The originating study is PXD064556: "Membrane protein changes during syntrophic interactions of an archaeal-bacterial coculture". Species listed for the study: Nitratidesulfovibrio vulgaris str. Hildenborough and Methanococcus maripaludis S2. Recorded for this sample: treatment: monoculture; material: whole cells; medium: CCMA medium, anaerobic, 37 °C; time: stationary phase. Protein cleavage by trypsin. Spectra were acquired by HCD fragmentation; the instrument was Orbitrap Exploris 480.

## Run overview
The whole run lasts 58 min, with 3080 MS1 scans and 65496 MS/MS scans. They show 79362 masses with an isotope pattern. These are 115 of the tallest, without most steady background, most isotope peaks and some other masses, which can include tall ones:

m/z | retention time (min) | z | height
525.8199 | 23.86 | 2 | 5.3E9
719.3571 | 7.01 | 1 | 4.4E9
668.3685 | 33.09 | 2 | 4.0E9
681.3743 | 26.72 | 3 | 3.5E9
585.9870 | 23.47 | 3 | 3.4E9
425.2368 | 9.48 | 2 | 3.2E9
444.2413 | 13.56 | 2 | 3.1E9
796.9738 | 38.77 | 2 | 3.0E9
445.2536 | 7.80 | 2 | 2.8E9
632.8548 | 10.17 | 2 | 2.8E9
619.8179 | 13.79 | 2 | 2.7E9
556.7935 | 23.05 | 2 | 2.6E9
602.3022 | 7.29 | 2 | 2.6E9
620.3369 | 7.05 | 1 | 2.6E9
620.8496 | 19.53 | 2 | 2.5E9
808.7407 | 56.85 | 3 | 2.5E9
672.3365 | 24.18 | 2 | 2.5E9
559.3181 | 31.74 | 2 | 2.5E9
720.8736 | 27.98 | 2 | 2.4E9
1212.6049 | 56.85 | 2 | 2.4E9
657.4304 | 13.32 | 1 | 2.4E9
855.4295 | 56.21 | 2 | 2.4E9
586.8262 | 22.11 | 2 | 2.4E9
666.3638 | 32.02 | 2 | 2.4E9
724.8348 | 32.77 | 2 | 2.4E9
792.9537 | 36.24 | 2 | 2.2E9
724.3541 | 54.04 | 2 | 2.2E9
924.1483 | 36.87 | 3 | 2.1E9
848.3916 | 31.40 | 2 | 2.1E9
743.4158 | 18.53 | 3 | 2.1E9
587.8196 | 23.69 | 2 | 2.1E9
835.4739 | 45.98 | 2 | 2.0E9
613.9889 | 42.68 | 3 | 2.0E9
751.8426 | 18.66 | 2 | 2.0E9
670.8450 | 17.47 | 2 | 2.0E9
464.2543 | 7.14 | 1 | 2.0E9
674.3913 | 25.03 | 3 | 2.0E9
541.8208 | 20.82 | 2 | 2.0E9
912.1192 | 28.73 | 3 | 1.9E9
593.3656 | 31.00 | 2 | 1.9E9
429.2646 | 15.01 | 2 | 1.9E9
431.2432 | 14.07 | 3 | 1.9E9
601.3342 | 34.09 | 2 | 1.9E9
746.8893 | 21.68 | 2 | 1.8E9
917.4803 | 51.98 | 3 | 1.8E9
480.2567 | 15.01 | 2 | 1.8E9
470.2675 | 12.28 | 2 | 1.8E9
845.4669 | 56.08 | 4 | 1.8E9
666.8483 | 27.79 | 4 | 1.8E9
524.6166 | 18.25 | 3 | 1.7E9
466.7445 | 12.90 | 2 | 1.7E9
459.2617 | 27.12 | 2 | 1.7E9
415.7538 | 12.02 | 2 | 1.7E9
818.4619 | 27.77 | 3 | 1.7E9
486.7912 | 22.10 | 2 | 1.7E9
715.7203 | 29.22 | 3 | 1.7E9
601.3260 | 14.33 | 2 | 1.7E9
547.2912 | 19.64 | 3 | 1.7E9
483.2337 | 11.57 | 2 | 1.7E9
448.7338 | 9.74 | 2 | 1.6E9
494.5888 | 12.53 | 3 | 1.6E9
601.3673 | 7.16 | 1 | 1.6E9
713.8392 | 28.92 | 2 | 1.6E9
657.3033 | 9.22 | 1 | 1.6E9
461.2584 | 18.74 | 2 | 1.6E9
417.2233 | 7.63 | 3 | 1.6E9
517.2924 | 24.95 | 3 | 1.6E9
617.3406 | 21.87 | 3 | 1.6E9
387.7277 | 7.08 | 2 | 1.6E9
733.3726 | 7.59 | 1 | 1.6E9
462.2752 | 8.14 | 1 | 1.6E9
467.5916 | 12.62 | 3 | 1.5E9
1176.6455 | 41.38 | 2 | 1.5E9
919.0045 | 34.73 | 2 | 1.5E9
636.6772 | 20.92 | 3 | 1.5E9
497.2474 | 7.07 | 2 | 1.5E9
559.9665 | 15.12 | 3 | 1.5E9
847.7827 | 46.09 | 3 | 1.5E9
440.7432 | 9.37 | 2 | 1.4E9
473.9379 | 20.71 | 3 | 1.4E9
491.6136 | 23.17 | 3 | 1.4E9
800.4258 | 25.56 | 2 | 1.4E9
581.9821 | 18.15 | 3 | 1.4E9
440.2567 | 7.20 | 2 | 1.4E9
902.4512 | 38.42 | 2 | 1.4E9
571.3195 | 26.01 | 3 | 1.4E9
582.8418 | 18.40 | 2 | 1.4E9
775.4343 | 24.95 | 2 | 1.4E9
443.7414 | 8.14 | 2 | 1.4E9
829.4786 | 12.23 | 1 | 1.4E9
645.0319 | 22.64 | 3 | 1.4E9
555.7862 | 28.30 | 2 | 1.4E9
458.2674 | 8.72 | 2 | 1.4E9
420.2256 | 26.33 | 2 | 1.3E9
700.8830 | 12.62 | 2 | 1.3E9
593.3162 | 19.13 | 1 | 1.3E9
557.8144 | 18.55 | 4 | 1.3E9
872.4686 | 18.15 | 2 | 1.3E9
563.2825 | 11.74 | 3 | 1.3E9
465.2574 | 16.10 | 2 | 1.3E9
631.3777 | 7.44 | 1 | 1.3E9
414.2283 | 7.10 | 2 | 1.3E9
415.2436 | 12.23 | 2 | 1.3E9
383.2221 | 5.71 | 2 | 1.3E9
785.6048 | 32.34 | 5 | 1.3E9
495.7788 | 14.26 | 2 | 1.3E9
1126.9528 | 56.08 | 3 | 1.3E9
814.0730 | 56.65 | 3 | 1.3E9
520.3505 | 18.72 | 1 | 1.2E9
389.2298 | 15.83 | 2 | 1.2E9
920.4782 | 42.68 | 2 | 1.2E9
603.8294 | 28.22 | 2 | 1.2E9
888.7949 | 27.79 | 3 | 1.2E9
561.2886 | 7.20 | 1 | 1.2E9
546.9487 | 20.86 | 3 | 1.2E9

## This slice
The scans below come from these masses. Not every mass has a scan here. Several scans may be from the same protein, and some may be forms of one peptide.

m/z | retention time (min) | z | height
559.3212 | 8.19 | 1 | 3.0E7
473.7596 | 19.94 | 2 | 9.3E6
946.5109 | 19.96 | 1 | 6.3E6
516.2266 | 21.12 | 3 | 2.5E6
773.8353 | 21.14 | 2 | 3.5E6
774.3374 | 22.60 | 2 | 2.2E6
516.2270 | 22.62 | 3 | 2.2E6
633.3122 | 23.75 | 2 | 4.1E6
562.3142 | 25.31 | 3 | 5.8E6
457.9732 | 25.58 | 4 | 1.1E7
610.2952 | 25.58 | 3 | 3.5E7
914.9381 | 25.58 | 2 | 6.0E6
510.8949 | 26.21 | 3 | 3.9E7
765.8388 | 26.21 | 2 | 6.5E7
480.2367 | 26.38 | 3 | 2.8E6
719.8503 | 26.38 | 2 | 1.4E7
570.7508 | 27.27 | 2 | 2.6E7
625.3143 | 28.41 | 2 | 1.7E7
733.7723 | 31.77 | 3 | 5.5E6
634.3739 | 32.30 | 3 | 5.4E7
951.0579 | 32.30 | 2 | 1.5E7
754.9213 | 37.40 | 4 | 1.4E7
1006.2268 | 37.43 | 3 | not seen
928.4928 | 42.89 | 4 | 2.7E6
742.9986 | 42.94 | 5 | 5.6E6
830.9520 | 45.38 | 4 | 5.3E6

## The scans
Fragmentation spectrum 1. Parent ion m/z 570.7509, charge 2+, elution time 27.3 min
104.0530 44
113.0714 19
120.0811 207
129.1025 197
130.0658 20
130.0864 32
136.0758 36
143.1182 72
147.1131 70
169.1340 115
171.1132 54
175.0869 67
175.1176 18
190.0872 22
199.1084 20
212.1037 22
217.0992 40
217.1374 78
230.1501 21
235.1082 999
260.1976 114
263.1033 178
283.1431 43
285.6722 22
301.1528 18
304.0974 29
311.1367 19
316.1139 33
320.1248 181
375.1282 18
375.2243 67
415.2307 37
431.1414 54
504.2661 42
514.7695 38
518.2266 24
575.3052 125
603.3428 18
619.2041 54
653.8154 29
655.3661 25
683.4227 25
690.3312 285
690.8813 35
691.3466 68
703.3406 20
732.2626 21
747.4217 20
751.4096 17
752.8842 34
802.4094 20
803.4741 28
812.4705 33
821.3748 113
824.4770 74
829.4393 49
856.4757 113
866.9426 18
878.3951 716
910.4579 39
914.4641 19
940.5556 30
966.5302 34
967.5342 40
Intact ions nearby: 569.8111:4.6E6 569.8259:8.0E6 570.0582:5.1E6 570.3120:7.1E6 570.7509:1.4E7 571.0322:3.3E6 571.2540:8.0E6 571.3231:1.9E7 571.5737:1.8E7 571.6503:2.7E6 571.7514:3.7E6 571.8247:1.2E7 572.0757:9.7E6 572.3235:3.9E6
Marked peaks: 147.1131: y1 +K, 260.1976: y2 +L, 375.2243: y3 +D, 504.2661: y4 +E, 575.3052: y5 +A, 690.3312: y6 +D, 821.3748: y7 +M, 878.3951: y8 +G, 263.1033: b2 +DF, 320.1248: b3 +G, 129.1025: y1-18, 130.0864: y1-17, 235.1082: a2, 304.0974: internal GMD, 316.1139: internal DAE, 431.1414: internal DAED, 104.0530: M immonium, 120.0811: F immonium
Suggested sequence: DFGMDAEDLK
Est. probability: 0.99
Also possible: none found

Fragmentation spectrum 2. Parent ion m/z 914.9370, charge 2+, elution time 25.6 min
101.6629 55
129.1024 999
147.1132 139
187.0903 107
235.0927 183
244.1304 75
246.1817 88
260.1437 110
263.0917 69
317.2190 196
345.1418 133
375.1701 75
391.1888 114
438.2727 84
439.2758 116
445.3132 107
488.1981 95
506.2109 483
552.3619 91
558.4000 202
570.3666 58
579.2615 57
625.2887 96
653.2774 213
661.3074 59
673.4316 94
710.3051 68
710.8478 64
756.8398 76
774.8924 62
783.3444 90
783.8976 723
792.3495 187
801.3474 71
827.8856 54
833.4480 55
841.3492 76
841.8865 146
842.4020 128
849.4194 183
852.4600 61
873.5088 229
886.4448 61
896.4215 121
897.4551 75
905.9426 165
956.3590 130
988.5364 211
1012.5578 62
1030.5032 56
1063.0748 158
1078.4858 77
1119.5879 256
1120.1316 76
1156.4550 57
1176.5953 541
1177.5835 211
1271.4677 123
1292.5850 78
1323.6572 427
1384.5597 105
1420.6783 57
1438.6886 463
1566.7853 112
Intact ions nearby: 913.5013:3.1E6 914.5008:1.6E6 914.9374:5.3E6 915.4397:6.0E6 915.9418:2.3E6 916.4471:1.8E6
Marked peaks: 147.1132: y1 +K, 246.1817: y2 +V, 317.2190: y3 +A, 445.3132: y4 +K, 558.4000: y5 +L, 673.4316: y6 +D, 873.5088: y8 +AE, 988.5364: y9 +D, 1119.5879: y10 +M, 1176.5953: y11 +G, 1323.6572: y12 +F, 1438.6886: y13 +D, 1566.7853: y14 +K, 783.8976: y14^2, 849.4194: y15^2 +M, 263.0917: b2 +MM, 391.1888: b3 +K, 506.2109: b4 +D, 653.2774: b5 +F, 710.3051: b6 +G, 841.3492: b7 +M, 956.3590: b8 +D, 1156.4550: b10 +AE, 1271.4677: b11 +D, 1384.5597: b12 +L, 756.8398: b13^2 +K, 792.3495: b14^2 +A, 841.8865: b15^2 +V, 129.1024: y1-18, 1420.6783: y13-18, 710.8478: y13-18^2, 774.8924: y14-18^2, 488.1981: b4-18, 783.3444: b14-18^2, 235.0927: a2, 625.2887: a5, 905.9426: precursor-18^2, 244.1304: internal KD, 260.1437: internal MK, 375.1701: internal MKD
Suggested sequence: MMKDFGMDAEDLKAVK
Est. probability: 0.99
Also possible: none found

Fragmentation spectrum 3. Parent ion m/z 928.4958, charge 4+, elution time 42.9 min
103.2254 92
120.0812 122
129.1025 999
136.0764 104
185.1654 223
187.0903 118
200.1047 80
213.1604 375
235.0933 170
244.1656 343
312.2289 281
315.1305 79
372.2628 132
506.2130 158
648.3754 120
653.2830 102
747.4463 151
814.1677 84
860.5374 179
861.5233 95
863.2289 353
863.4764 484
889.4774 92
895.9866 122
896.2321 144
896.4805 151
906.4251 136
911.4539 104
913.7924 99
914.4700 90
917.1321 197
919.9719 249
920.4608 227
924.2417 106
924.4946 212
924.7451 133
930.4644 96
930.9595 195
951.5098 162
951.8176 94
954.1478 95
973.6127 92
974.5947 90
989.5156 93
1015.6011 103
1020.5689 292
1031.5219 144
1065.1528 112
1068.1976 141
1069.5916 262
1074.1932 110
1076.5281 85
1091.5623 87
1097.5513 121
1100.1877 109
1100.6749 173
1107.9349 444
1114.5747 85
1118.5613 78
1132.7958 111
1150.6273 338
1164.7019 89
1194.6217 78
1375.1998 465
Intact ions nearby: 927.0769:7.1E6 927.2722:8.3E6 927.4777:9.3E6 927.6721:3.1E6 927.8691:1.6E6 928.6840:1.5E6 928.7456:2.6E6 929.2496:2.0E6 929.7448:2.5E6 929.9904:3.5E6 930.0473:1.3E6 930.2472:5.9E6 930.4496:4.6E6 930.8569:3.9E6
Marked peaks: 244.1656: y2 +PK, 372.2628: y3 +K, 648.3754: y5 +FE, 747.4463: y6 +V, 860.5374: y7 +L, 973.6127: y8 +L, 506.2130: b4, 653.2830: b5 +F, 129.1025: y1-18, 187.0903: b3-18^2, 235.0933: a2, 120.0812: F immonium
Suggested sequence: MMKDFGMDAEDLKAVKVTIELEDQLLVFEKPK
Est. probability: 0.90
Also possible: none found

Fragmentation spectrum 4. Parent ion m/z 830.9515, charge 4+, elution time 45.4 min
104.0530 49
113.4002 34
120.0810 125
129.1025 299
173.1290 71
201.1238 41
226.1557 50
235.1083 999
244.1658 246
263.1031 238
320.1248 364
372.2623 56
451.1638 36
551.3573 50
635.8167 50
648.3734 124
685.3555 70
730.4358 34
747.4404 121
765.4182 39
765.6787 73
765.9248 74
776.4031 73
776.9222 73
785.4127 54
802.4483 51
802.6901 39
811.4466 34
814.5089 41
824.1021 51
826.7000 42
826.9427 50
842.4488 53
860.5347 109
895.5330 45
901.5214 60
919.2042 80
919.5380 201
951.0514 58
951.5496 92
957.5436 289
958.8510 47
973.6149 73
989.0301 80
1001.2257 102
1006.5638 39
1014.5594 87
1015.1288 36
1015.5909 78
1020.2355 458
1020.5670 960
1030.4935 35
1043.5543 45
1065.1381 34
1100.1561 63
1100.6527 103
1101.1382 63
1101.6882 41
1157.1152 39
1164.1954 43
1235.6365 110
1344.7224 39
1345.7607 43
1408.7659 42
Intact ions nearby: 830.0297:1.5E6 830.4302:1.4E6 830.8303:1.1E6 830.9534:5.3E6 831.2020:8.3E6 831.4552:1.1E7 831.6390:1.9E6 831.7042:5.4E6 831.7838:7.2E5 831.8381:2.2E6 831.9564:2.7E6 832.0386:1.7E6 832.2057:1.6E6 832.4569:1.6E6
Marked peaks: 244.1658: y2 +PK, 372.2623: y3 +K, 648.3734: y5 +FE, 747.4404: y6 +V, 860.5347: y7 +L, 973.6149: y8 +L, 551.3573: y9^2 +K, 1345.7607: y11 +ED, 901.5214: y15^2, 951.0514: y16^2 +V, 1100.1561: y19^2 +AVK, 1164.1954: y20^2 +K, 895.5330: y23^3 +EDL, 919.2042: y24^3 +A, 957.5436: y25^3 +D, 1001.2257: y26^3 +M, 1020.2355: y27^3 +G, 263.1031: b2 +DF, 320.1248: b3 +G, 451.1638: b4 +M, 129.1025: y1-18, 226.1557: y2-18, 235.1083: a2, 826.7000: precursor-17^4, 173.1290: internal VT-28, 201.1238: internal VT, 104.0530: M immonium, 120.0810: F immonium, 919.5380: y24^3 13C, 951.5496: y16^2 13C, 1020.5670: y27^3 13C, 1100.6527: y19^2 13C
Suggested sequence: DFGMDAEDLKAVKVTIELEDKLLVFEKPK
Est. probability: 0.99
Also possible: none found

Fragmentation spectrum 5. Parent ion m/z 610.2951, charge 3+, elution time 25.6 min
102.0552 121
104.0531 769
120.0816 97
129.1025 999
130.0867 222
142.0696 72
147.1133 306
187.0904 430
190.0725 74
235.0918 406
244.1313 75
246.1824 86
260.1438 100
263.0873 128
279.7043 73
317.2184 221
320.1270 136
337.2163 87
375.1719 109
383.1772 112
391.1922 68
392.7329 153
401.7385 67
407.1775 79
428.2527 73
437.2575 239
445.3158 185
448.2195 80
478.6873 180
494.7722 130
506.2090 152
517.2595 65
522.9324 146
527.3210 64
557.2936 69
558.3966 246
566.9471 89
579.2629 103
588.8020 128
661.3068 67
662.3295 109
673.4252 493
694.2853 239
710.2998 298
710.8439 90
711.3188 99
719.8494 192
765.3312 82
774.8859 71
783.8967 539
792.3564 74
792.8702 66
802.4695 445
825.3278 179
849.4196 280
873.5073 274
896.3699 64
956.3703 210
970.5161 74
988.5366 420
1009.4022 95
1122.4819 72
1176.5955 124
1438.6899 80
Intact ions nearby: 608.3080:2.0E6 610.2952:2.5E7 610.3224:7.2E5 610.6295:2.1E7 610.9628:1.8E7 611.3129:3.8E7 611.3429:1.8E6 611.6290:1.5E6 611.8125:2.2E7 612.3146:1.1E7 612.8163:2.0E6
The same neutral mass as scan 2, at another charge and at about the same time. Recurring here: that scan's y5, y6, y8, y9, y11, y13, y14^2 and y15^2.
Marked peaks: 147.1133: y1 +K, 246.1824: y2 +V, 317.2184: y3 +A, 445.3158: y4 +K, 558.3966: y5 +L, 279.7043: y5^2, 673.4252: y6 +D, 337.2163: y6^2, 802.4695: y7 +E, 401.7385: y7^2, 873.5073: y8 +A, 437.2575: y8^2, 988.5366: y9 +D, 494.7722: y9^2, 1176.5955: y11 +GM, 588.8020: y11^2, 662.3295: y12^2 +F, 1438.6899: y13 +D, 719.8494: y13^2, 783.8967: y14^2 +K, 522.9324: y14^3, 849.4196: y15^2 +M, 263.0873: b2 +MM, 506.2090: b4 +KD, 710.2998: b6 +FG, 956.3703: b8 +MD, 478.6873: b8^2, 792.3564: b14^2, 129.1025: y1-18, 130.0867: y1-17, 392.7329: y7-18^2, 428.2527: y8-18^2, 970.5161: y9-18, 710.8439: y13-18^2, 774.8859: y14-18^2, 187.0904: b3-18^2, 1009.4022: b9-18, 235.0918: a2, 244.1313: internal KD, 260.1438: internal MK, 320.1270: internal DFG, 375.1719: internal MKD, 448.2195: internal KDFG, 102.0552: E immonium, 104.0531: M immonium, 120.0816: F immonium
Suggested sequence: MMKDFGMDAEDLKAVK
Est. probability: 0.99
Also possible: none found

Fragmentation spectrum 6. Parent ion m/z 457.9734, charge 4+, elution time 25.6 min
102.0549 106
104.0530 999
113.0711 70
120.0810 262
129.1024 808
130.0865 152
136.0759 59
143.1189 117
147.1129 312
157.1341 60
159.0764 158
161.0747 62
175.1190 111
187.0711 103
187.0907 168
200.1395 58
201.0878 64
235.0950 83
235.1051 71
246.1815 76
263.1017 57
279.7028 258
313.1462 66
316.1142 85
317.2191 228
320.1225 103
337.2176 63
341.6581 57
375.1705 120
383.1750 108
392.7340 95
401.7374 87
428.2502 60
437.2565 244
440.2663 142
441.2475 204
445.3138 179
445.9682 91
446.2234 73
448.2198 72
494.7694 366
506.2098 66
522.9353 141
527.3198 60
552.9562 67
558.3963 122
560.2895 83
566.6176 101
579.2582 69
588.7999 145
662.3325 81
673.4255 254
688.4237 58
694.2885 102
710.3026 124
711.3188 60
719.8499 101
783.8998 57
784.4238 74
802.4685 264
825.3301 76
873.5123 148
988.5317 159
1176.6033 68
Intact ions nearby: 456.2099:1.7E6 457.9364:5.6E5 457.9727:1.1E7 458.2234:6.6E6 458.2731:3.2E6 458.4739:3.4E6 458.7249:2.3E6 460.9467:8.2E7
Same neutral mass as scan 5, in a different charge state and at about the same time. The peaks in common include scan 5's y9, y9^2, y11, y11^2, y12^2, y13^2, y14^2 and y14^3.
Marked peaks: 147.1129: y1 +K, 246.1815: y2 +V, 317.2191: y3 +A, 445.3138: y4 +K, 558.3963: y5 +L, 279.7028: y5^2, 673.4255: y6 +D, 337.2176: y6^2, 802.4685: y7 +E, 401.7374: y7^2, 873.5123: y8 +A, 437.2565: y8^2, 988.5317: y9 +D, 494.7694: y9^2, 560.2895: y10^2 +M, 1176.6033: y11 +G, 588.7999: y11^2, 662.3325: y12^2 +F, 719.8499: y13^2 +D, 783.8998: y14^2 +K, 522.9353: y14^3, 566.6176: y15^3 +M, 506.2098: b4, 710.3026: b6 +FG, 129.1024: y1-18, 130.0865: y1-17, 392.7340: y7-18^2, 428.2502: y8-18^2, 187.0907: b3-18^2, 235.0950: a2, 159.0764: internal DA-28, 187.0711: internal DA, 200.1395: internal KA, 201.0878: internal AE, 263.1017: internal DF, 316.1142: internal DAE, 320.1225: internal DFG, 375.1705: internal MKD, 448.2198: internal KDFG, 102.0549: E immonium, 104.0530: M immonium, 120.0810: F immonium
Suggested sequence: MMKDFGMDAEDLKAVK
Est. probability: 0.99
Also possible: none found

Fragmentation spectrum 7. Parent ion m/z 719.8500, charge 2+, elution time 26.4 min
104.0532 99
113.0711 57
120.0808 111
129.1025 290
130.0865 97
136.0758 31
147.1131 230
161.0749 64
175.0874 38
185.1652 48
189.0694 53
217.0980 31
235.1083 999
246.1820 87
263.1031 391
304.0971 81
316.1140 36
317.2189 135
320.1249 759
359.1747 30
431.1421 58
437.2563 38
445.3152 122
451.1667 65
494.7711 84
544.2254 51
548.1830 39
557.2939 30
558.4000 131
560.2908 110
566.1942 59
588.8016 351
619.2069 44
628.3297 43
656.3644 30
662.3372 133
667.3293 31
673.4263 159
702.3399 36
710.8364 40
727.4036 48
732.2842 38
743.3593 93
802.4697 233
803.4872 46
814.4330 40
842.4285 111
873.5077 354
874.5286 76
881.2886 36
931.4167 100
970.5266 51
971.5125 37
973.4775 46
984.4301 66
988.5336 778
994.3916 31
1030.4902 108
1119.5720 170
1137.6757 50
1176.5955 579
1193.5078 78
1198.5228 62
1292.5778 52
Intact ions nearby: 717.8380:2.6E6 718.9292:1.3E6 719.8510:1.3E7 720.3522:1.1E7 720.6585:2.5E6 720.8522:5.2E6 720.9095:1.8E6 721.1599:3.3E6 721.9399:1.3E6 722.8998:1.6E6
Against scan 1, the neutral mass is about 298.20 Da heavier. The peaks in common include that scan's b2, b3 and y1. Shifted by that mass: scan 1's y2 to 558.4000 (y5 here), y3 to 673.4263 (y6 here), y4 to 802.4697 (y7 here), y5 to 873.5077 (y8 here), y6 to 988.5336 (y9 here).
Marked peaks: 147.1131: y1 +K, 246.1820: y2 +V, 317.2189: y3 +A, 445.3152: y4 +K, 558.4000: y5 +L, 673.4263: y6 +D, 802.4697: y7 +E, 873.5077: y8 +A, 437.2563: y8^2, 988.5336: y9 +D, 494.7711: y9^2, 1119.5720: y10 +M, 560.2908: y10^2, 1176.5955: y11 +G, 588.8016: y11^2, 662.3372: y12^2 +F, 263.1031: b2 +DF, 320.1249: b3 +G, 451.1667: b4 +M, 566.1942: b5 +D, 994.3916: b9, 1193.5078: b11 +KA, 1292.5778: b12 +V, 129.1025: y1-18, 130.0865: y1-17, 970.5266: y9-18, 971.5125: y9-17, 548.1830: b5-18, 235.1083: a2, 161.0749: internal GM-28, 189.0694: internal GM, 304.0971: internal GMD, 316.1140: internal DAE, 431.1421: internal DAED, 104.0532: M immonium, 120.0808: F immonium
Suggested sequence: DFGMDAEDLKAVK
Est. probability: 0.99
Also possible: none found

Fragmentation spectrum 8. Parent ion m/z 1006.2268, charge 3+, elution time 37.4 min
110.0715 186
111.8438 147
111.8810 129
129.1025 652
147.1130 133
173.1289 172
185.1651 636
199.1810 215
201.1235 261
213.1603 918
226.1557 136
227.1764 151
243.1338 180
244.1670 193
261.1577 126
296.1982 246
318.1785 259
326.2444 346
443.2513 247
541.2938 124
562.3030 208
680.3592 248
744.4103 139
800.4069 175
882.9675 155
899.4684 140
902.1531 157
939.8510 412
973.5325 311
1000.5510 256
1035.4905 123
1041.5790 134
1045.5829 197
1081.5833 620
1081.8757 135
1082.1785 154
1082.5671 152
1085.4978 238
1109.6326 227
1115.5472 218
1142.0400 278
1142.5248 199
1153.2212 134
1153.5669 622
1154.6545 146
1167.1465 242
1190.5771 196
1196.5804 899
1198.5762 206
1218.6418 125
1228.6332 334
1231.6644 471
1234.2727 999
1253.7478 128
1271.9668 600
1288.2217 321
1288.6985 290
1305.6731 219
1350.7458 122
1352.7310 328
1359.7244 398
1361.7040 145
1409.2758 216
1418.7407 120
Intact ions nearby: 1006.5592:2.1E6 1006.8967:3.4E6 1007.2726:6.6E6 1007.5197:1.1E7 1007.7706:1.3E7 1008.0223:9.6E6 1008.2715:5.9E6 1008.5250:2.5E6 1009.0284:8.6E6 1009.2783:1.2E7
Marked peaks: 147.1130: y1 +K, 261.1577: y2 +N, 318.1785: y3 +G, 562.3030: y5 +ML, 1035.4905: y9, 1359.7244: y12 +PKV, 680.3592: y12^2, 744.4103: y13^2 +K, 201.1235: b2 +VT, 443.2513: b4 +IE, 800.4069: b7 +LED, 1041.5790: b9 +KL, 1154.6545: b10 +L, 1253.7478: b11 +V, 129.1025: y1-18, 296.1982: b3-18, 173.1289: a2, 1000.5510: precursor-17^3
Suggested sequence: VTIELEDKLLVFEKPKVQVMDMLGNK
Est. probability: 0.99
Also possible: none found

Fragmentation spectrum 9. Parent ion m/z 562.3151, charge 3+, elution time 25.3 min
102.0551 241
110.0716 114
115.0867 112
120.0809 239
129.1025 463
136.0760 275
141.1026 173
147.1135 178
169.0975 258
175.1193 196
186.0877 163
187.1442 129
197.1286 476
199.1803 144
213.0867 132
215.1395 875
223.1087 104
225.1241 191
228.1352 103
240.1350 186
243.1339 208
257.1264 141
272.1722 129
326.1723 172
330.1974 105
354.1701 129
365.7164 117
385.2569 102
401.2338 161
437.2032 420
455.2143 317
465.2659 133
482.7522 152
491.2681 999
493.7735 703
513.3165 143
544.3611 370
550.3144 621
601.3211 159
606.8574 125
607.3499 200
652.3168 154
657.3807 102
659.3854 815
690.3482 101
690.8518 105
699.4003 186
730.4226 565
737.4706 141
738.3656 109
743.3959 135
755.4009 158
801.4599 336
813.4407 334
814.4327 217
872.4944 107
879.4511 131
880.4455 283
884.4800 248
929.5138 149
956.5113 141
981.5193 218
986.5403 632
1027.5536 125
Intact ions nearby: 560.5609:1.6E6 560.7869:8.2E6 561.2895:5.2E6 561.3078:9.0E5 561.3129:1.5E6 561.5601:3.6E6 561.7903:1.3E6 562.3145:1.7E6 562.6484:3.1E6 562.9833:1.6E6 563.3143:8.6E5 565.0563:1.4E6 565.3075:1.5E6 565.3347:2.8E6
Marked peaks: none
Suggested sequence: unknown

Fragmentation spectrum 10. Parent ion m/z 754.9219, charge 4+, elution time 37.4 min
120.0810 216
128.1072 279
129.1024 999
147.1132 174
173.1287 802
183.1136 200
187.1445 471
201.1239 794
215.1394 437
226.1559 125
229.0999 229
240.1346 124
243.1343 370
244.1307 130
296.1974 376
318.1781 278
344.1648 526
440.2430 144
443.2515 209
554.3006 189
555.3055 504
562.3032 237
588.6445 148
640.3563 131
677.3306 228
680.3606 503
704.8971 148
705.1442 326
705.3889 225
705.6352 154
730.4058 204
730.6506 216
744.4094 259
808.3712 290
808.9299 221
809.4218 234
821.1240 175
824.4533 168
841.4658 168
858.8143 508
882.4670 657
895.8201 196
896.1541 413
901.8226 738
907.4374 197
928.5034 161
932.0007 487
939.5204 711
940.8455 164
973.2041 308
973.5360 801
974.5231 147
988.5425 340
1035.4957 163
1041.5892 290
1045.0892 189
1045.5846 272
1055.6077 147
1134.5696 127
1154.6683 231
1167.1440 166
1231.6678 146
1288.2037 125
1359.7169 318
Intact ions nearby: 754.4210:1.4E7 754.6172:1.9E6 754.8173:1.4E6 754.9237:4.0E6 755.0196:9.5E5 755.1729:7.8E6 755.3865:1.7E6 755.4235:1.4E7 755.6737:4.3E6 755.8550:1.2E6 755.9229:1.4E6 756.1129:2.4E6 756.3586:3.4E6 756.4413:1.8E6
Same neutral mass as scan 8, in a different charge state and at about the same time. Shared peaks include that scan's b10, y1, y3, y5, y9, y12, y12^2 and y13^2.
Marked peaks: 147.1132: y1 +K, 318.1781: y3 +GN, 562.3032: y5 +ML, 677.3306: y6 +D, 808.3712: y7 +M, 907.4374: y8 +V, 1035.4957: y9 +Q, 1134.5696: y10 +V, 1359.7169: y12 +PK, 680.3606: y12^2, 744.4094: y13^2 +K, 808.9299: y14^2 +E, 882.4670: y15^2 +F, 588.6445: y15^3, 932.0007: y16^2 +V, 988.5425: y17^2 +L, 1045.0892: y18^2 +L, 858.8143: y22^3, 901.8226: y23^3 +E, 939.5204: y24^3 +I, 973.2041: y25^3 +T, 201.1239: b2 +VT, 443.2515: b4 +IE, 928.5034: b8, 1041.5892: b9 +L, 1154.6683: b10 +L, 1055.6077: b18^2, 129.1024: y1-18, 244.1307: y2-17, 183.1136: b2-18, 296.1974: b3-18, 173.1287: a2, 187.1445: internal TI-28, 215.1394: internal TI, 226.1559: internal KP, 243.1343: internal IE, 120.0810: F immonium, 973.5360: y25^3 13C, 1045.5846: y18^2 13C
Suggested sequence: VTIELEDKLLVFEKPKVQVMDMLGNK
Est. probability: 0.99
Also possible: none found

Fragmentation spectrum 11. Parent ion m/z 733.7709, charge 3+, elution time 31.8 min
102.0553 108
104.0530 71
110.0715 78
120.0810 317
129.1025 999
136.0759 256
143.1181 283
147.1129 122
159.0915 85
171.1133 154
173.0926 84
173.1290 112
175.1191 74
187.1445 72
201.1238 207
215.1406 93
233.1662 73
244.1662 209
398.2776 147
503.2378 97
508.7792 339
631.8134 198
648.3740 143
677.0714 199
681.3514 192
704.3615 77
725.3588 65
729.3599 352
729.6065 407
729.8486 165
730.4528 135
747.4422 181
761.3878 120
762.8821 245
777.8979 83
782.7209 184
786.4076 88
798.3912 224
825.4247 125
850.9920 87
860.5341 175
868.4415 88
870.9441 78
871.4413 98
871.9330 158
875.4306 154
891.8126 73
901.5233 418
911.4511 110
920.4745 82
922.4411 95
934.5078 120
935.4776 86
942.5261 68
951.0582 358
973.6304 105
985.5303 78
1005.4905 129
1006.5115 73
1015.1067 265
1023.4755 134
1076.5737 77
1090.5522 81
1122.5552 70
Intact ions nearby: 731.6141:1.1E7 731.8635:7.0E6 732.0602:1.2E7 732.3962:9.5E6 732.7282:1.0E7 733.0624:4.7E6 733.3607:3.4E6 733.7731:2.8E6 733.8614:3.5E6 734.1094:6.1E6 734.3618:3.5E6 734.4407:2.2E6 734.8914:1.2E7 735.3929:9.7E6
Against scan 4, this peptide measures about 1121.49 Da lighter. Shared peaks include scan 4's y2, y5, y6, y7, y15^2 and y16^2.
Marked peaks: 147.1129: y1 +K, 244.1662: y2 +P, 648.3740: y5 +FEK, 747.4422: y6 +V, 860.5341: y7 +L, 850.9920: y14^2, 901.5233: y15^2 +T, 951.0582: y16^2 +V, 1015.1067: y17^2 +K, 677.0714: y17^3, 171.1133: b2 +AV, 398.2776: b4 +KV, 129.1025: y1-18, 143.1181: a2, 102.0553: E immonium, 120.0810: F immonium
Suggested sequence: AVKVTIELEDKLLVFEKPK
Est. probability: 0.99
Also possible: none found

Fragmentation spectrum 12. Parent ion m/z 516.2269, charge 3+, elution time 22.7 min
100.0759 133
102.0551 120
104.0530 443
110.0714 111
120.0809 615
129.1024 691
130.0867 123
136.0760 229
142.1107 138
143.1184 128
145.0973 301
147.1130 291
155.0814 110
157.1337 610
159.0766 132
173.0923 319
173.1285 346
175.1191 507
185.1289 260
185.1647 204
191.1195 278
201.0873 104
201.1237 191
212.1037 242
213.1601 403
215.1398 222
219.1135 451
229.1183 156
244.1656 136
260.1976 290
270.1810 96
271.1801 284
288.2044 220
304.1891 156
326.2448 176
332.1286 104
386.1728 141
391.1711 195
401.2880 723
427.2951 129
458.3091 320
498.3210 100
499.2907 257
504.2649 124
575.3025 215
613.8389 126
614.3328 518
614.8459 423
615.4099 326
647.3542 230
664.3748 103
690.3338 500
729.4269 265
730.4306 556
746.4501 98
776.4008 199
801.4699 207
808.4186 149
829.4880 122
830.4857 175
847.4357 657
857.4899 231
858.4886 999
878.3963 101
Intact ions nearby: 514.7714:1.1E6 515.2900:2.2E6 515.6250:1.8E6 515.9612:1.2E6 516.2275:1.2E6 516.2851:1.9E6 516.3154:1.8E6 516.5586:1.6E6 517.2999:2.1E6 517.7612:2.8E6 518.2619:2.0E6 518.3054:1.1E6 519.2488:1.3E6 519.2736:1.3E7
Relative to scan 1, the neutral mass is about 406.17 Da heavier. The peaks in common include that scan's y1, y2, y4, y5, y6 and y8.
Marked peaks: 147.1130: y1 +K, 260.1976: y2 +L, 504.2649: y4 +ED, 575.3025: y5 +A, 690.3338: y6 +D, 878.3963: y8 +GM, 129.1024: y1-18, 130.0867: y1-17, 102.0551: E immonium, 104.0530: M immonium, 120.0809: F immonium
Suggested sequence: MM[Oxidation]KDFGMDAEDLK
Est. probability: 0.65
Also possible: M[Oxidation]MKDFGMDAEDLK (prob. 0.15); MMKDFGM[Oxidation]DAEDLK (prob. 0.15)

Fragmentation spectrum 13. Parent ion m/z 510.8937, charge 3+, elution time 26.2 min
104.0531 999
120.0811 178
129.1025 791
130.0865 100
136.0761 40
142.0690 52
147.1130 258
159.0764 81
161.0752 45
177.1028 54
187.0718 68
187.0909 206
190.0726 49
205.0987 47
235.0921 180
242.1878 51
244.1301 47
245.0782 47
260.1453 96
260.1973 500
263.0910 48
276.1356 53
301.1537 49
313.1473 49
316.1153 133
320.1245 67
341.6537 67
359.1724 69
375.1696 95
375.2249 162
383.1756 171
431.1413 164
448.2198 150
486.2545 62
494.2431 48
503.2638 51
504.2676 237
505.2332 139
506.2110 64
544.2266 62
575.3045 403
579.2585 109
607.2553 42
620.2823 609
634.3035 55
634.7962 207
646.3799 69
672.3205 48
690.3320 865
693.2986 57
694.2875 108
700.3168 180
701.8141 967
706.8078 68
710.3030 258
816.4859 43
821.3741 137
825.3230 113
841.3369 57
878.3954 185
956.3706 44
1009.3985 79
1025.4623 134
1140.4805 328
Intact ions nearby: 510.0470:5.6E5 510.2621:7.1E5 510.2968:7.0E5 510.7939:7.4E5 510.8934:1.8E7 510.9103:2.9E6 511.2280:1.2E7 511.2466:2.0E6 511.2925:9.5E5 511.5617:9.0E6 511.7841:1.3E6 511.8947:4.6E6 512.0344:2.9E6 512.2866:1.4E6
Relative to scan 2, this peptide measures about 298.20 Da lighter. Shared peaks include scan 2's b2, b4, b6, b7, b8 and y1. Moved by the same mass: that scan's y5 to 260.1973 (y2 here), y6 to 375.2249 (y3 here), y8 to 575.3045 (y5 here), y9 to 690.3320 (y6 here), y10 to 821.3741 (y7 here).
Marked peaks: 147.1130: y1 +K, 260.1973: y2 +L, 375.2249: y3 +D, 504.2676: y4 +E, 575.3045: y5 +A, 690.3320: y6 +D, 821.3741: y7 +M, 878.3954: y8 +G, 1025.4623: y9 +F, 1140.4805: y10 +D, 634.7962: y11^2 +K, 700.3168: y12^2 +M, 263.0910: b2 +MM, 506.2110: b4 +KD, 710.3030: b6 +FG, 841.3369: b7 +M, 956.3706: b8 +D, 129.1025: y1-18, 130.0865: y1-17, 242.1878: y2-18, 486.2545: y4-18, 672.3205: y6-18, 245.0782: b2-18, 187.0909: b3-18^2, 1009.3985: b9-18, 235.0921: a2, 159.0764: internal DA-28, 177.1028: internal FG-28, 187.0718: internal DA, 205.0987: internal FG, 244.1301: internal KD, 260.1453: internal MK, 316.1153: internal DAE, 320.1245: internal DFG, 375.1696: internal MKD, 431.1413: internal DAED, 448.2198: internal KDFG, 104.0531: M immonium, 120.0811: F immonium
Suggested sequence: MMKDFGMDAEDLK
Est. probability: 0.99
Also possible: none found

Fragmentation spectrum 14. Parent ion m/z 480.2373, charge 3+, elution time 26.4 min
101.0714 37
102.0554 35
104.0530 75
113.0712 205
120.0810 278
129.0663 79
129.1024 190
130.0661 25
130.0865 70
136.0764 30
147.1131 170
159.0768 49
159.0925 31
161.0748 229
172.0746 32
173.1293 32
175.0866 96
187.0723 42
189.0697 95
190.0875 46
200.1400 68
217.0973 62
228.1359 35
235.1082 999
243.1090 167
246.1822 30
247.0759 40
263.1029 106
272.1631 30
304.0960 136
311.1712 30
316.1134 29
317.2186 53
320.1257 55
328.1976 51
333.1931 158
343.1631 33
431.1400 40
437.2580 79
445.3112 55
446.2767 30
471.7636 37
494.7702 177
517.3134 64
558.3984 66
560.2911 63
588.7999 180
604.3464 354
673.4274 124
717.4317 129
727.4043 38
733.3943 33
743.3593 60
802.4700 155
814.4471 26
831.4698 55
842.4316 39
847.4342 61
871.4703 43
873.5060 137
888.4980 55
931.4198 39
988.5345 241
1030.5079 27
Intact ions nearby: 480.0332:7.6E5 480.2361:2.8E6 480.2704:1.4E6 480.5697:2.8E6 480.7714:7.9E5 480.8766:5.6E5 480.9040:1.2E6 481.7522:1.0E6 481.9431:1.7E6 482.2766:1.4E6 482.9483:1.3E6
The same neutral mass as scan 7, in a different charge state and at about the same time. Recurring here: that scan's y6, y7, y8, y8^2, y9, y9^2, y10^2 and y11^2.
Marked peaks: 147.1131: y1 +K, 246.1822: y2 +V, 317.2186: y3 +A, 445.3112: y4 +K, 558.3984: y5 +L, 673.4274: y6 +D, 802.4700: y7 +E, 873.5060: y8 +A, 437.2580: y8^2, 988.5345: y9 +D, 494.7702: y9^2, 560.2911: y10^2 +M, 588.7999: y11^2 +G, 263.1029: b2 +DF, 320.1257: b3 +G, 129.1024: y1-18, 130.0865: y1-17, 235.1082: a2, 159.0768: internal DA-28, 161.0748: internal GM-28, 187.0723: internal DA, 189.0697: internal GM, 200.1400: internal KA, 247.0759: internal MD, 304.0960: internal GMD, 316.1134: internal DAE, 431.1400: internal DAED, 102.0554: E immonium, 104.0530: M immonium, 120.0810: F immonium
Suggested sequence: DFGMDAEDLKAVK
Est. probability: 0.99
Also possible: none found

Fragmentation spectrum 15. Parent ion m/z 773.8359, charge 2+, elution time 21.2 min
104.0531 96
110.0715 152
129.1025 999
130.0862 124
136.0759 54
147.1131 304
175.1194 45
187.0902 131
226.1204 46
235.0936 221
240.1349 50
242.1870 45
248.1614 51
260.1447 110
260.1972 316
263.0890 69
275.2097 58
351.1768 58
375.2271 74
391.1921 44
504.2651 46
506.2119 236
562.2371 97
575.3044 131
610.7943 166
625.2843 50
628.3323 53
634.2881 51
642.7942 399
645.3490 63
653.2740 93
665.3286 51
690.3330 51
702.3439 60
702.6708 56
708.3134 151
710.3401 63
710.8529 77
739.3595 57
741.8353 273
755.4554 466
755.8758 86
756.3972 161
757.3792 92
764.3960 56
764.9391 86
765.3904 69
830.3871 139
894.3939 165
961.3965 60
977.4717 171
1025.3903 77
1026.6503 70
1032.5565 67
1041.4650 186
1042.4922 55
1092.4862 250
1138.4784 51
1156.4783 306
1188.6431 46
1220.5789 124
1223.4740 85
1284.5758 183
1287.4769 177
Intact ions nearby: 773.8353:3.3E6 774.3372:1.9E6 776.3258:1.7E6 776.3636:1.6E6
Relative to scan 13, this peptide measures about 16.00 Da heavier. Recurring here: scan 13's b2, b4, y1, y2, y3, y4, y5 and y6. Shifted by that mass, divided by the ion's charge: that scan's y8 to 894.3939, y9 to 1041.4650, y10 to 1156.4783, y11^2 to 642.7942, y12^2 to 708.3134.
Marked peaks: 147.1131: y1 +K, 260.1972: y2 +L, 375.2271: y3 +D, 504.2651: y4 +E, 575.3044: y5 +A, 690.3330: y6 +D, 894.3939: y8 +GM[Oxidation], 1041.4650: y9 +F, 1156.4783: y10 +D, 1284.5758: y11 +K, 642.7942: y11^2, 708.3134: y12^2 +M, 263.0890: b2 +MM, 506.2119: b4 +KD, 653.2740: b5 +F, 1287.4769: b11, 129.1025: y1-18, 130.0862: y1-17, 242.1870: y2-18, 830.3871: y8-64, 1092.4862: y10-64, 1138.4784: y10-18, 1220.5789: y11-64, 610.7943: y11-64^2, 634.2881: y11-17^2, 1025.3903: b9-18, 1223.4740: b11-64, 235.0936: a2, 625.2843: a5, 741.8353: precursor-64^2, 260.1447: internal MK, 104.0531: M immonium
Suggested sequence: MMKDFGM[Oxidation]DAEDLK
Est. probability: 0.99
Also possible: none found

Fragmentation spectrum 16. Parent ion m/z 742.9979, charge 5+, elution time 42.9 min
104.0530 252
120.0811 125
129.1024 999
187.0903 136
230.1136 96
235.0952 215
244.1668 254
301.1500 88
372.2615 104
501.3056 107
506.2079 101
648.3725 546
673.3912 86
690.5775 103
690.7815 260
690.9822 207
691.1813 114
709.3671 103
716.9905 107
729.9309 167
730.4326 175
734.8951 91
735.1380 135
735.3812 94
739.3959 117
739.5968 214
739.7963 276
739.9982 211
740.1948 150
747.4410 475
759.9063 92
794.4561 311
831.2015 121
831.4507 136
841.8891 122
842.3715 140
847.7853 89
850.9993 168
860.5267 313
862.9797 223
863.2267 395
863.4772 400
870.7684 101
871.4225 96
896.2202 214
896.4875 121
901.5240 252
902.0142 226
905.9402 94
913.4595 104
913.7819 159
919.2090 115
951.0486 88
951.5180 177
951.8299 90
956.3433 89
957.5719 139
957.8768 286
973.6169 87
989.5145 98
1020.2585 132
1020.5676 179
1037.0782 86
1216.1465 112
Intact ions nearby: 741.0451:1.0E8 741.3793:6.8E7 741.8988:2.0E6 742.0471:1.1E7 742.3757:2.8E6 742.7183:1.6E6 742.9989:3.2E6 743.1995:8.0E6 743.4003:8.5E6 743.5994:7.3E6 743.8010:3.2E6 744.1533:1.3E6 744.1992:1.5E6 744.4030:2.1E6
Same neutral mass as scan 3, at another charge and at about the same time. Shared peaks include that scan's b4, y2, y3, y5, y6, y7 and y8.
Marked peaks: 244.1668: y2 +PK, 372.2615: y3 +K, 501.3056: y4 +E, 648.3725: y5 +F, 747.4410: y6 +V, 860.5267: y7 +L, 973.6169: y8 +L, 729.9309: y12^2, 951.0486: y16^2, 919.2090: y24^3, 690.5775: y30^5, 506.2079: b4, 841.8891: b15^2, 905.9402: b16^2 +K, 870.7684: b23^3, 913.4595: b24^3 +Q, 129.1024: y1-18, 187.0903: b3-18^2, 235.0952: a2, 739.3959: precursor-18^5, 739.5968: precursor-17^5, 104.0530: M immonium, 120.0811: F immonium, 690.7815: y30^5 13C, 690.9822: y30^5 13C2, 691.1813: y30^5 13C3, 730.4326: y12^2 13C, 739.7963: precursor-17^5 13C, 739.9982: precursor-17^5 13C2, 740.1948: precursor-17^5 13C3
Suggested sequence: MMKDFGMDAEDLKAVKVTIELEDQLLVFEKPK
Est. probability: 0.90
Also possible: none found

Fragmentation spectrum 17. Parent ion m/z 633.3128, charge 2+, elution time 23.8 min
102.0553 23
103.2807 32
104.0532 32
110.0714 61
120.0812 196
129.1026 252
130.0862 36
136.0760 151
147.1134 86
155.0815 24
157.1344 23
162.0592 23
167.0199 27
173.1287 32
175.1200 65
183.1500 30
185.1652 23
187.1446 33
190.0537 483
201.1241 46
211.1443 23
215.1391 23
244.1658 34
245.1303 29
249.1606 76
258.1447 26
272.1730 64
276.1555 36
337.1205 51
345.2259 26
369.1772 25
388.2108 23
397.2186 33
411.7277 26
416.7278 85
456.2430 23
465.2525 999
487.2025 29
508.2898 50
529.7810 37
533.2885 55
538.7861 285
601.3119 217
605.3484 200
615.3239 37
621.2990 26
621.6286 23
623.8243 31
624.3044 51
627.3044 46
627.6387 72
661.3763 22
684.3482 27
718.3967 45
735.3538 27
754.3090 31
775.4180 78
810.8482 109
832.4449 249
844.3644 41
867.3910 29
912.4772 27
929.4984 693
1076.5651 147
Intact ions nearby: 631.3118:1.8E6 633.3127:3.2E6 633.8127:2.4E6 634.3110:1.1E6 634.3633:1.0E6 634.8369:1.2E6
Marked peaks: 175.1200: y1 +R, 272.1730: y2 +P, 533.2885: y4 +FN, 661.3763: y5 +K, 718.3967: y6 +G, 775.4180: y7 +G, 388.2108: y7^2, 832.4449: y8 +G, 416.7278: y8^2, 929.4984: y9 +P, 465.2525: y9^2, 1076.5651: y10 +F, 538.7861: y10^2, 190.0537: b1 +[Acetyl]-M[Oxidation], 337.1205: b2 +F, 912.4772: y9-17, 162.0592: a1, 601.3119: precursor-64^2, 624.3044: precursor-18^2, 155.0815: internal PG, 245.1303: internal FP, 397.2186: internal PGGGK, 104.0532: M immonium, 120.0812: F immonium
Suggested sequence: [Acetyl]-M[Oxidation]FPGGGKFNPR
Est. probability: 0.99
Also possible: none found

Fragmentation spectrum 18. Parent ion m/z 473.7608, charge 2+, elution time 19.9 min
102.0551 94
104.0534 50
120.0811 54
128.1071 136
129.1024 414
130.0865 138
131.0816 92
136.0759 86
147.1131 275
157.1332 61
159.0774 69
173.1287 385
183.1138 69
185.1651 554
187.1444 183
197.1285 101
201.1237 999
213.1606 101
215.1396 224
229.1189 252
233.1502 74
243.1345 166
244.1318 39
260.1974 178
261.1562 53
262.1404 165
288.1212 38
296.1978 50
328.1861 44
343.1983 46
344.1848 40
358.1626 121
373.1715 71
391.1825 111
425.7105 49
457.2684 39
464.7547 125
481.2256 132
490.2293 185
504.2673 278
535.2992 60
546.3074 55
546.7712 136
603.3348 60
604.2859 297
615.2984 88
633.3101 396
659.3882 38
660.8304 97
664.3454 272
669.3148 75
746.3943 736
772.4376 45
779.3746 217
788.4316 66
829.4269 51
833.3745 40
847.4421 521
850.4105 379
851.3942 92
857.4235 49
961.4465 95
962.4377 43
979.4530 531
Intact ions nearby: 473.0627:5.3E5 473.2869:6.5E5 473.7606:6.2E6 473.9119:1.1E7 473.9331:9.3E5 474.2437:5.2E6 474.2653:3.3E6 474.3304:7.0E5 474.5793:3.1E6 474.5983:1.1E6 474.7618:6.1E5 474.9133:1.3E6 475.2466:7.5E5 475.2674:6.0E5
Marked peaks: 147.1131: y1 +K, 262.1404: y2 +D, 391.1825: y3 +E, 504.2673: y4 +L, 633.3101: y5 +E, 746.3943: y6 +I, 847.4421: y7 +T, 201.1237: b2 +VT, 129.1024: y1-18, 130.0865: y1-17, 244.1318: y2-18, 373.1715: y3-18, 615.2984: y5-18, 829.4269: y7-18, 183.1138: b2-18, 296.1978: b3-18, 173.1287: a2, 464.7547: precursor-18^2, 187.1444: internal TI-28, 197.1285: internal TI-18, 215.1396: internal TI, 243.1345: internal IE, 344.1848: internal TIE, 358.1626: internal LED, 457.2684: internal TIEL, 102.0551: E immonium
Suggested sequence: VTIELEDK
Est. probability: 0.99
Also possible: none found

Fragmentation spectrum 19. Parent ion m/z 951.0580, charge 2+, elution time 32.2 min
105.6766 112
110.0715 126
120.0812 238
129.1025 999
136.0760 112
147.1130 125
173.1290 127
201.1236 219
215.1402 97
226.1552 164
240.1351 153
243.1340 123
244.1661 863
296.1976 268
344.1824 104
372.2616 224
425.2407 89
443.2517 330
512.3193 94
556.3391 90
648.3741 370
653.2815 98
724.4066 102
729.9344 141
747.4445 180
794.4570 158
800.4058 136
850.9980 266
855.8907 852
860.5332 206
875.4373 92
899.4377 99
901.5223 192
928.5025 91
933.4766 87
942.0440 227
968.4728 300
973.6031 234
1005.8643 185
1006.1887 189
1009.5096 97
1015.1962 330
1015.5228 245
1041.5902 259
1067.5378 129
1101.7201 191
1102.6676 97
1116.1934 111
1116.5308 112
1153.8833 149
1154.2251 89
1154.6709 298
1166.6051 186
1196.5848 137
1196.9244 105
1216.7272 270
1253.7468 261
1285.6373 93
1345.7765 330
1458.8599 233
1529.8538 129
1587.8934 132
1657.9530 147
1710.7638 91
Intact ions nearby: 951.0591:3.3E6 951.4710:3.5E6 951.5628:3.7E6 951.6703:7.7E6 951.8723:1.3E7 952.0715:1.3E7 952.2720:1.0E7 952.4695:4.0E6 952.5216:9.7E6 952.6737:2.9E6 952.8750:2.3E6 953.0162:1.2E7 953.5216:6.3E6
Compared with scan 11, this peptide measures about 298.19 Da lighter. Recurring here: scan 11's y1, y2, y5, y6, y7, y14^2 and y15^2.
Marked peaks: 147.1130: y1 +K, 244.1661: y2 +P, 372.2616: y3 +K, 648.3741: y5 +FE, 747.4445: y6 +V, 860.5332: y7 +L, 973.6031: y8 +L, 1216.7272: y10 +DK, 1345.7765: y11 +E, 1458.8599: y12 +L, 729.9344: y12^2, 1587.8934: y13 +E, 794.4570: y13^2, 850.9980: y14^2 +I, 901.5223: y15^2 +T, 201.1236: b2 +VT, 443.2517: b4 +IE, 556.3391: b5 +L, 800.4058: b7 +ED, 928.5025: b8 +K, 1041.5902: b9 +L, 1154.6709: b10 +L, 1253.7468: b11 +V, 1529.8538: b13 +FE, 1657.9530: b14 +K, 129.1025: y1-18, 226.1552: y2-18, 296.1976: b3-18, 425.2407: b4-18, 173.1290: a2, 942.0440: precursor-18^2, 215.1402: internal TI, 243.1340: internal IE, 344.1824: internal TIE, 120.0812: F immonium
Suggested sequence: VTIELEDKLLVFEKPK
Est. probability: 0.99
Also possible: none found

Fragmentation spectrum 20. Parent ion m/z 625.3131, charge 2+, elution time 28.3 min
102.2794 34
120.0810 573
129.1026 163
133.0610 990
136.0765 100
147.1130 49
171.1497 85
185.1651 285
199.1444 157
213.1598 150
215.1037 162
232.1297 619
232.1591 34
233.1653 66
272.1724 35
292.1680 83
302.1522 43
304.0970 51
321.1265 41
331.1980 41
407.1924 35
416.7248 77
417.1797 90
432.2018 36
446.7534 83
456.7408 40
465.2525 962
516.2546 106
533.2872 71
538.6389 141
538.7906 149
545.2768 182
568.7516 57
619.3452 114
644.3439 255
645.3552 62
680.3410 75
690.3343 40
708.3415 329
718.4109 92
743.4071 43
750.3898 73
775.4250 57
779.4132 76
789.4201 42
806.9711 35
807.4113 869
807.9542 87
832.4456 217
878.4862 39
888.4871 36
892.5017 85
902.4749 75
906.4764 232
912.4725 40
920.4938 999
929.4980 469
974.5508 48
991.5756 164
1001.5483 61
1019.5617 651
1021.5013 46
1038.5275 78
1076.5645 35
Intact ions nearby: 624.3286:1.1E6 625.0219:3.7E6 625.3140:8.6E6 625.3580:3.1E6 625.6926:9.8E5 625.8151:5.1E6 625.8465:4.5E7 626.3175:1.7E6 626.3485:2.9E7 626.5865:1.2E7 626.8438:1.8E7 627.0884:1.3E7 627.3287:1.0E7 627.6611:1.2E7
Compared with scan 17, the neutral mass is about 16.00 Da lighter. Recurring here: scan 17's y6, y7, y8, y8^2, y9, y9^2, y10 and y10^2. Moved by the same mass: that scan's b2 to 321.1265.
Marked peaks: 272.1724: y2 +PR, 533.2872: y4 +FN, 331.1980: y5^2 +K, 718.4109: y6 +G, 775.4250: y7 +G, 832.4456: y8 +G, 416.7248: y8^2, 929.4980: y9 +P, 465.2525: y9^2, 1076.5645: y10 +F, 538.7906: y10^2, 321.1265: b2 +[Acetyl]-MF, 516.2546: y4-17, 644.3439: y5-17, 912.4725: y9-17, 456.7408: y9-17^2, 302.1522: internal FPG, 120.0810: F immonium
Suggested sequence: [Acetyl]-MFPGGGKFNPR
Est. probability: 0.99
Also possible: none found

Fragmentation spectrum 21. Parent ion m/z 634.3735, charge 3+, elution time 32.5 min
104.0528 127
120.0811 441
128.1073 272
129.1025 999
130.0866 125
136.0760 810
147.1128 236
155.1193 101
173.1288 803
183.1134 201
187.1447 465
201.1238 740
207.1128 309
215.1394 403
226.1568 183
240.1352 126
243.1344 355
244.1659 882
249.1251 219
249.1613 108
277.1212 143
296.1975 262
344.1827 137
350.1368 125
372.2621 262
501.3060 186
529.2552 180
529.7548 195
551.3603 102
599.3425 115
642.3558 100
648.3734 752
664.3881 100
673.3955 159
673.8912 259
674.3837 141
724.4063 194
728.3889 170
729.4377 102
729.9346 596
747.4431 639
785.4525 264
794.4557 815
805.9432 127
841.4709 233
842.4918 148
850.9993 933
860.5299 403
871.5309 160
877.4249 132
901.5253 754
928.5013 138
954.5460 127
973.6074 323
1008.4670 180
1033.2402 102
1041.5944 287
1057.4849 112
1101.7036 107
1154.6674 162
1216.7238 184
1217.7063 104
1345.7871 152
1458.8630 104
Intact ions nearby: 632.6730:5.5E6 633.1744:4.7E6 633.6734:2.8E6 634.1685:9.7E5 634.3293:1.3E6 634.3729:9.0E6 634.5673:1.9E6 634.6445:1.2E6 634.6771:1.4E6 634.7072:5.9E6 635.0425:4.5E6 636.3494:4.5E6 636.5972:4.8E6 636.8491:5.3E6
The same neutral mass as scan 19, in a different charge state and at about the same time. Recurring here: that scan's y8, y10, y11, y12, y12^2, y13^2, y14^2 and y15^2.
Marked peaks: 147.1128: y1 +K, 244.1659: y2 +P, 372.2621: y3 +K, 501.3060: y4 +E, 648.3734: y5 +F, 747.4431: y6 +V, 860.5299: y7 +L, 973.6074: y8 +L, 1101.7036: y9 +K, 551.3603: y9^2, 1216.7238: y10 +D, 1345.7871: y11 +E, 673.3955: y11^2, 1458.8630: y12 +L, 729.9346: y12^2, 794.4557: y13^2 +E, 850.9993: y14^2 +I, 901.5253: y15^2 +T, 201.1238: b2 +VT, 928.5013: b8, 1041.5944: b9 +L, 1154.6674: b10 +L, 129.1025: y1-18, 130.0866: y1-17, 226.1568: y2-18, 729.4377: y6-18, 664.3881: y11-18^2, 785.4525: y13-18^2, 842.4918: y14-17^2, 183.1134: b2-18, 296.1975: b3-18, 173.1288: a2, 187.1447: internal TI-28, 215.1394: internal TI, 243.1344: internal IE, 249.1251: internal FE-28, 277.1212: internal FE, 344.1827: internal TIE, 120.0811: F immonium, 673.8912: y11^2 13C
Suggested sequence: VTIELEDKLLVFEKPK
Est. probability: 0.99
Also possible: none found

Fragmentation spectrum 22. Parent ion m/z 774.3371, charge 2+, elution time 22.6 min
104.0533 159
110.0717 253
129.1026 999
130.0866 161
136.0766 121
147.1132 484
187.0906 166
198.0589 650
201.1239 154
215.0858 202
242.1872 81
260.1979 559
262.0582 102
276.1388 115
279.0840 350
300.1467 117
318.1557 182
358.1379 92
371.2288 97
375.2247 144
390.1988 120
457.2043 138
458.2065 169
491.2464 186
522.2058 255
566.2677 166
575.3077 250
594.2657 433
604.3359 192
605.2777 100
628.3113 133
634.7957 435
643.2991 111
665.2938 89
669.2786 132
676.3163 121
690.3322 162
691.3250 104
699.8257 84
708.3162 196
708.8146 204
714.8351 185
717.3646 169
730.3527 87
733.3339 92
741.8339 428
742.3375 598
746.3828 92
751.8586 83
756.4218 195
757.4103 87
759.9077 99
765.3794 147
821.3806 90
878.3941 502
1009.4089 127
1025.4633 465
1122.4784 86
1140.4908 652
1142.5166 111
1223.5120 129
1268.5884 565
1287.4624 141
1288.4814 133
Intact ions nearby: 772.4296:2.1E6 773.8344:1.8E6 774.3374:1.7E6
Marked peaks: 147.1132: y1 +K, 260.1979: y2 +L, 375.2247: y3 +D, 575.3077: y5 +AE, 690.3322: y6 +D, 821.3806: y7 +M, 878.3941: y8 +G, 1025.4633: y9 +F, 1140.4908: y10 +D, 1268.5884: y11 +K, 634.7957: y11^2, 708.3162: y12^2 +M[Oxidation], 279.0840: b2 +MM[Oxidation], 522.2058: b4 +KD, 669.2786: b5 +F, 1287.4624: b11, 129.1026: y1-18, 130.0866: y1-17, 242.1872: y2-18, 1122.4784: y10-18, 676.3163: y12-64^2, 215.0858: b2-64, 458.2065: b4-64, 605.2777: b5-64, 741.8339: precursor-64^2, 276.1388: internal M[Oxidation]K, 104.0533: M immonium, 708.8146: y12^2 13C, 742.3375: precursor-64^2 13C
Suggested sequence: MM[Oxidation]KDFGMDAEDLK selected as M+1
Est. probability: 0.95
Also possible: none found

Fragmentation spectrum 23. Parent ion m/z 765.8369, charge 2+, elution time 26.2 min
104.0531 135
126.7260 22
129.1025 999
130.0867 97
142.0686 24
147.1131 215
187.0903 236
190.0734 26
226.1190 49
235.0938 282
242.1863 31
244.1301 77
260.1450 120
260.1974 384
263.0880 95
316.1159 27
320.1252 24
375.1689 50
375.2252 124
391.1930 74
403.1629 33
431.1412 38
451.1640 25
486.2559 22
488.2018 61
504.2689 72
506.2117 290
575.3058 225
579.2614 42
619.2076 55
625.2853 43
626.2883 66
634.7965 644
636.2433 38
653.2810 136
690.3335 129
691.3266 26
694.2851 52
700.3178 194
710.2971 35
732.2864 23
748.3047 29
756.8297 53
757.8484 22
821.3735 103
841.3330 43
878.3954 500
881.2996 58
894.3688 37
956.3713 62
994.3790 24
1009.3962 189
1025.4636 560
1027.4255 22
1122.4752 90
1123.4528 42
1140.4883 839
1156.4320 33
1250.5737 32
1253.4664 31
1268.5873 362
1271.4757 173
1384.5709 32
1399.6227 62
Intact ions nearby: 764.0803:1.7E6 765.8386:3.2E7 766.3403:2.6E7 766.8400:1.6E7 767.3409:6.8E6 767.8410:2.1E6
Same neutral mass as scan 13, in a different charge state and at about the same time. Recurring here: that scan's y5, y6, y7, y8, y9, y10, y11^2 and y12^2.
Marked peaks: 147.1131: y1 +K, 260.1974: y2 +L, 375.2252: y3 +D, 504.2689: y4 +E, 575.3058: y5 +A, 690.3335: y6 +D, 821.3735: y7 +M, 878.3954: y8 +G, 1025.4636: y9 +F, 1140.4883: y10 +D, 1268.5873: y11 +K, 634.7965: y11^2, 1399.6227: y12 +M, 700.3178: y12^2, 263.0880: b2 +MM, 506.2117: b4 +KD, 653.2810: b5 +F, 710.2971: b6 +G, 956.3713: b8 +MD, 1271.4757: b11 +AED, 636.2433: b11^2, 1384.5709: b12 +L, 129.1025: y1-18, 130.0867: y1-17, 242.1863: y2-18, 486.2559: y4-18, 1122.4752: y10-18, 1250.5737: y11-18, 626.2883: y11-17^2, 488.2018: b4-18, 1009.3962: b9-18, 1253.4664: b11-18, 235.0938: a2, 625.2853: a5, 756.8297: precursor-18^2, 244.1301: internal KD, 260.1450: internal MK, 316.1159: internal DAE, 320.1252: internal DFG, 375.1689: internal MKD, 431.1412: internal DAED, 451.1640: internal DFGM, 104.0531: M immonium
Suggested sequence: MMKDFGMDAEDLK
Est. probability: 0.99
Also possible: none found

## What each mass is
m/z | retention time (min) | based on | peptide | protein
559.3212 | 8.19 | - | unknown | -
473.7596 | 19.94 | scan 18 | VTIELEDK | nac
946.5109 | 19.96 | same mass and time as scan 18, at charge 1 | VTIELEDK | nac
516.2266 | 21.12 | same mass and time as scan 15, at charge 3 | MMKDFGM[Oxidation]DAEDLK | nac
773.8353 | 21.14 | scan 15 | MMKDFGM[Oxidation]DAEDLK | nac
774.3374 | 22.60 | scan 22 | MM[Oxidation]KDFGMDAEDLK selected as M+1 | nac
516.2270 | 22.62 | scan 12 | MM[Oxidation]KDFGMDAEDLK (site uncertain) | nac
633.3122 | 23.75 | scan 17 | [Acetyl]-M[Oxidation]FPGGGKFNPR | nac
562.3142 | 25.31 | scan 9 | unknown | -
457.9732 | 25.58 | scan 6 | MMKDFGMDAEDLKAVK | nac
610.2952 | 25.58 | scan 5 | MMKDFGMDAEDLKAVK | nac
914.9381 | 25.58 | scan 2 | MMKDFGMDAEDLKAVK | nac
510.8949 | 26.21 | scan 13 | MMKDFGMDAEDLK | nac
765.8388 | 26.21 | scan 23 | MMKDFGMDAEDLK | nac
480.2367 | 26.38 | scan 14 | DFGMDAEDLKAVK | nac
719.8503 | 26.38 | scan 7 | DFGMDAEDLKAVK | nac
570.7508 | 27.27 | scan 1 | DFGMDAEDLK | nac
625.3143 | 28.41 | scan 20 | [Acetyl]-MFPGGGKFNPR | nac
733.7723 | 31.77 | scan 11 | AVKVTIELEDKLLVFEKPK | nac
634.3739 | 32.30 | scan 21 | VTIELEDKLLVFEKPK | nac
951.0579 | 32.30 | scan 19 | VTIELEDKLLVFEKPK | nac
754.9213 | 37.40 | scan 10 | VTIELEDKLLVFEKPKVQVMDMLGNK | nac
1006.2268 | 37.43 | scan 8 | VTIELEDKLLVFEKPKVQVMDMLGNK | nac
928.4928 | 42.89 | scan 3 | MMKDFGMDAEDLKAVKVTIELEDQLLVFEKPK | a variant or close relative of nac
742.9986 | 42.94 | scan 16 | MMKDFGMDAEDLKAVKVTIELEDQLLVFEKPK | a variant or close relative of nac
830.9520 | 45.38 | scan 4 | DFGMDAEDLKAVKVTIELEDKLLVFEKPK | nac

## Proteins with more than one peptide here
- Scans 1, 2, 3, 4, 5, 6, 7, 8, 10, 11, 12, 13, 14, 15, 16, 17, 18, 19, 20, 21, 22 and 23: 11 peptides of Nascent polypeptide-associated complex protein (nac, Q6M0I0) or of its close relatives.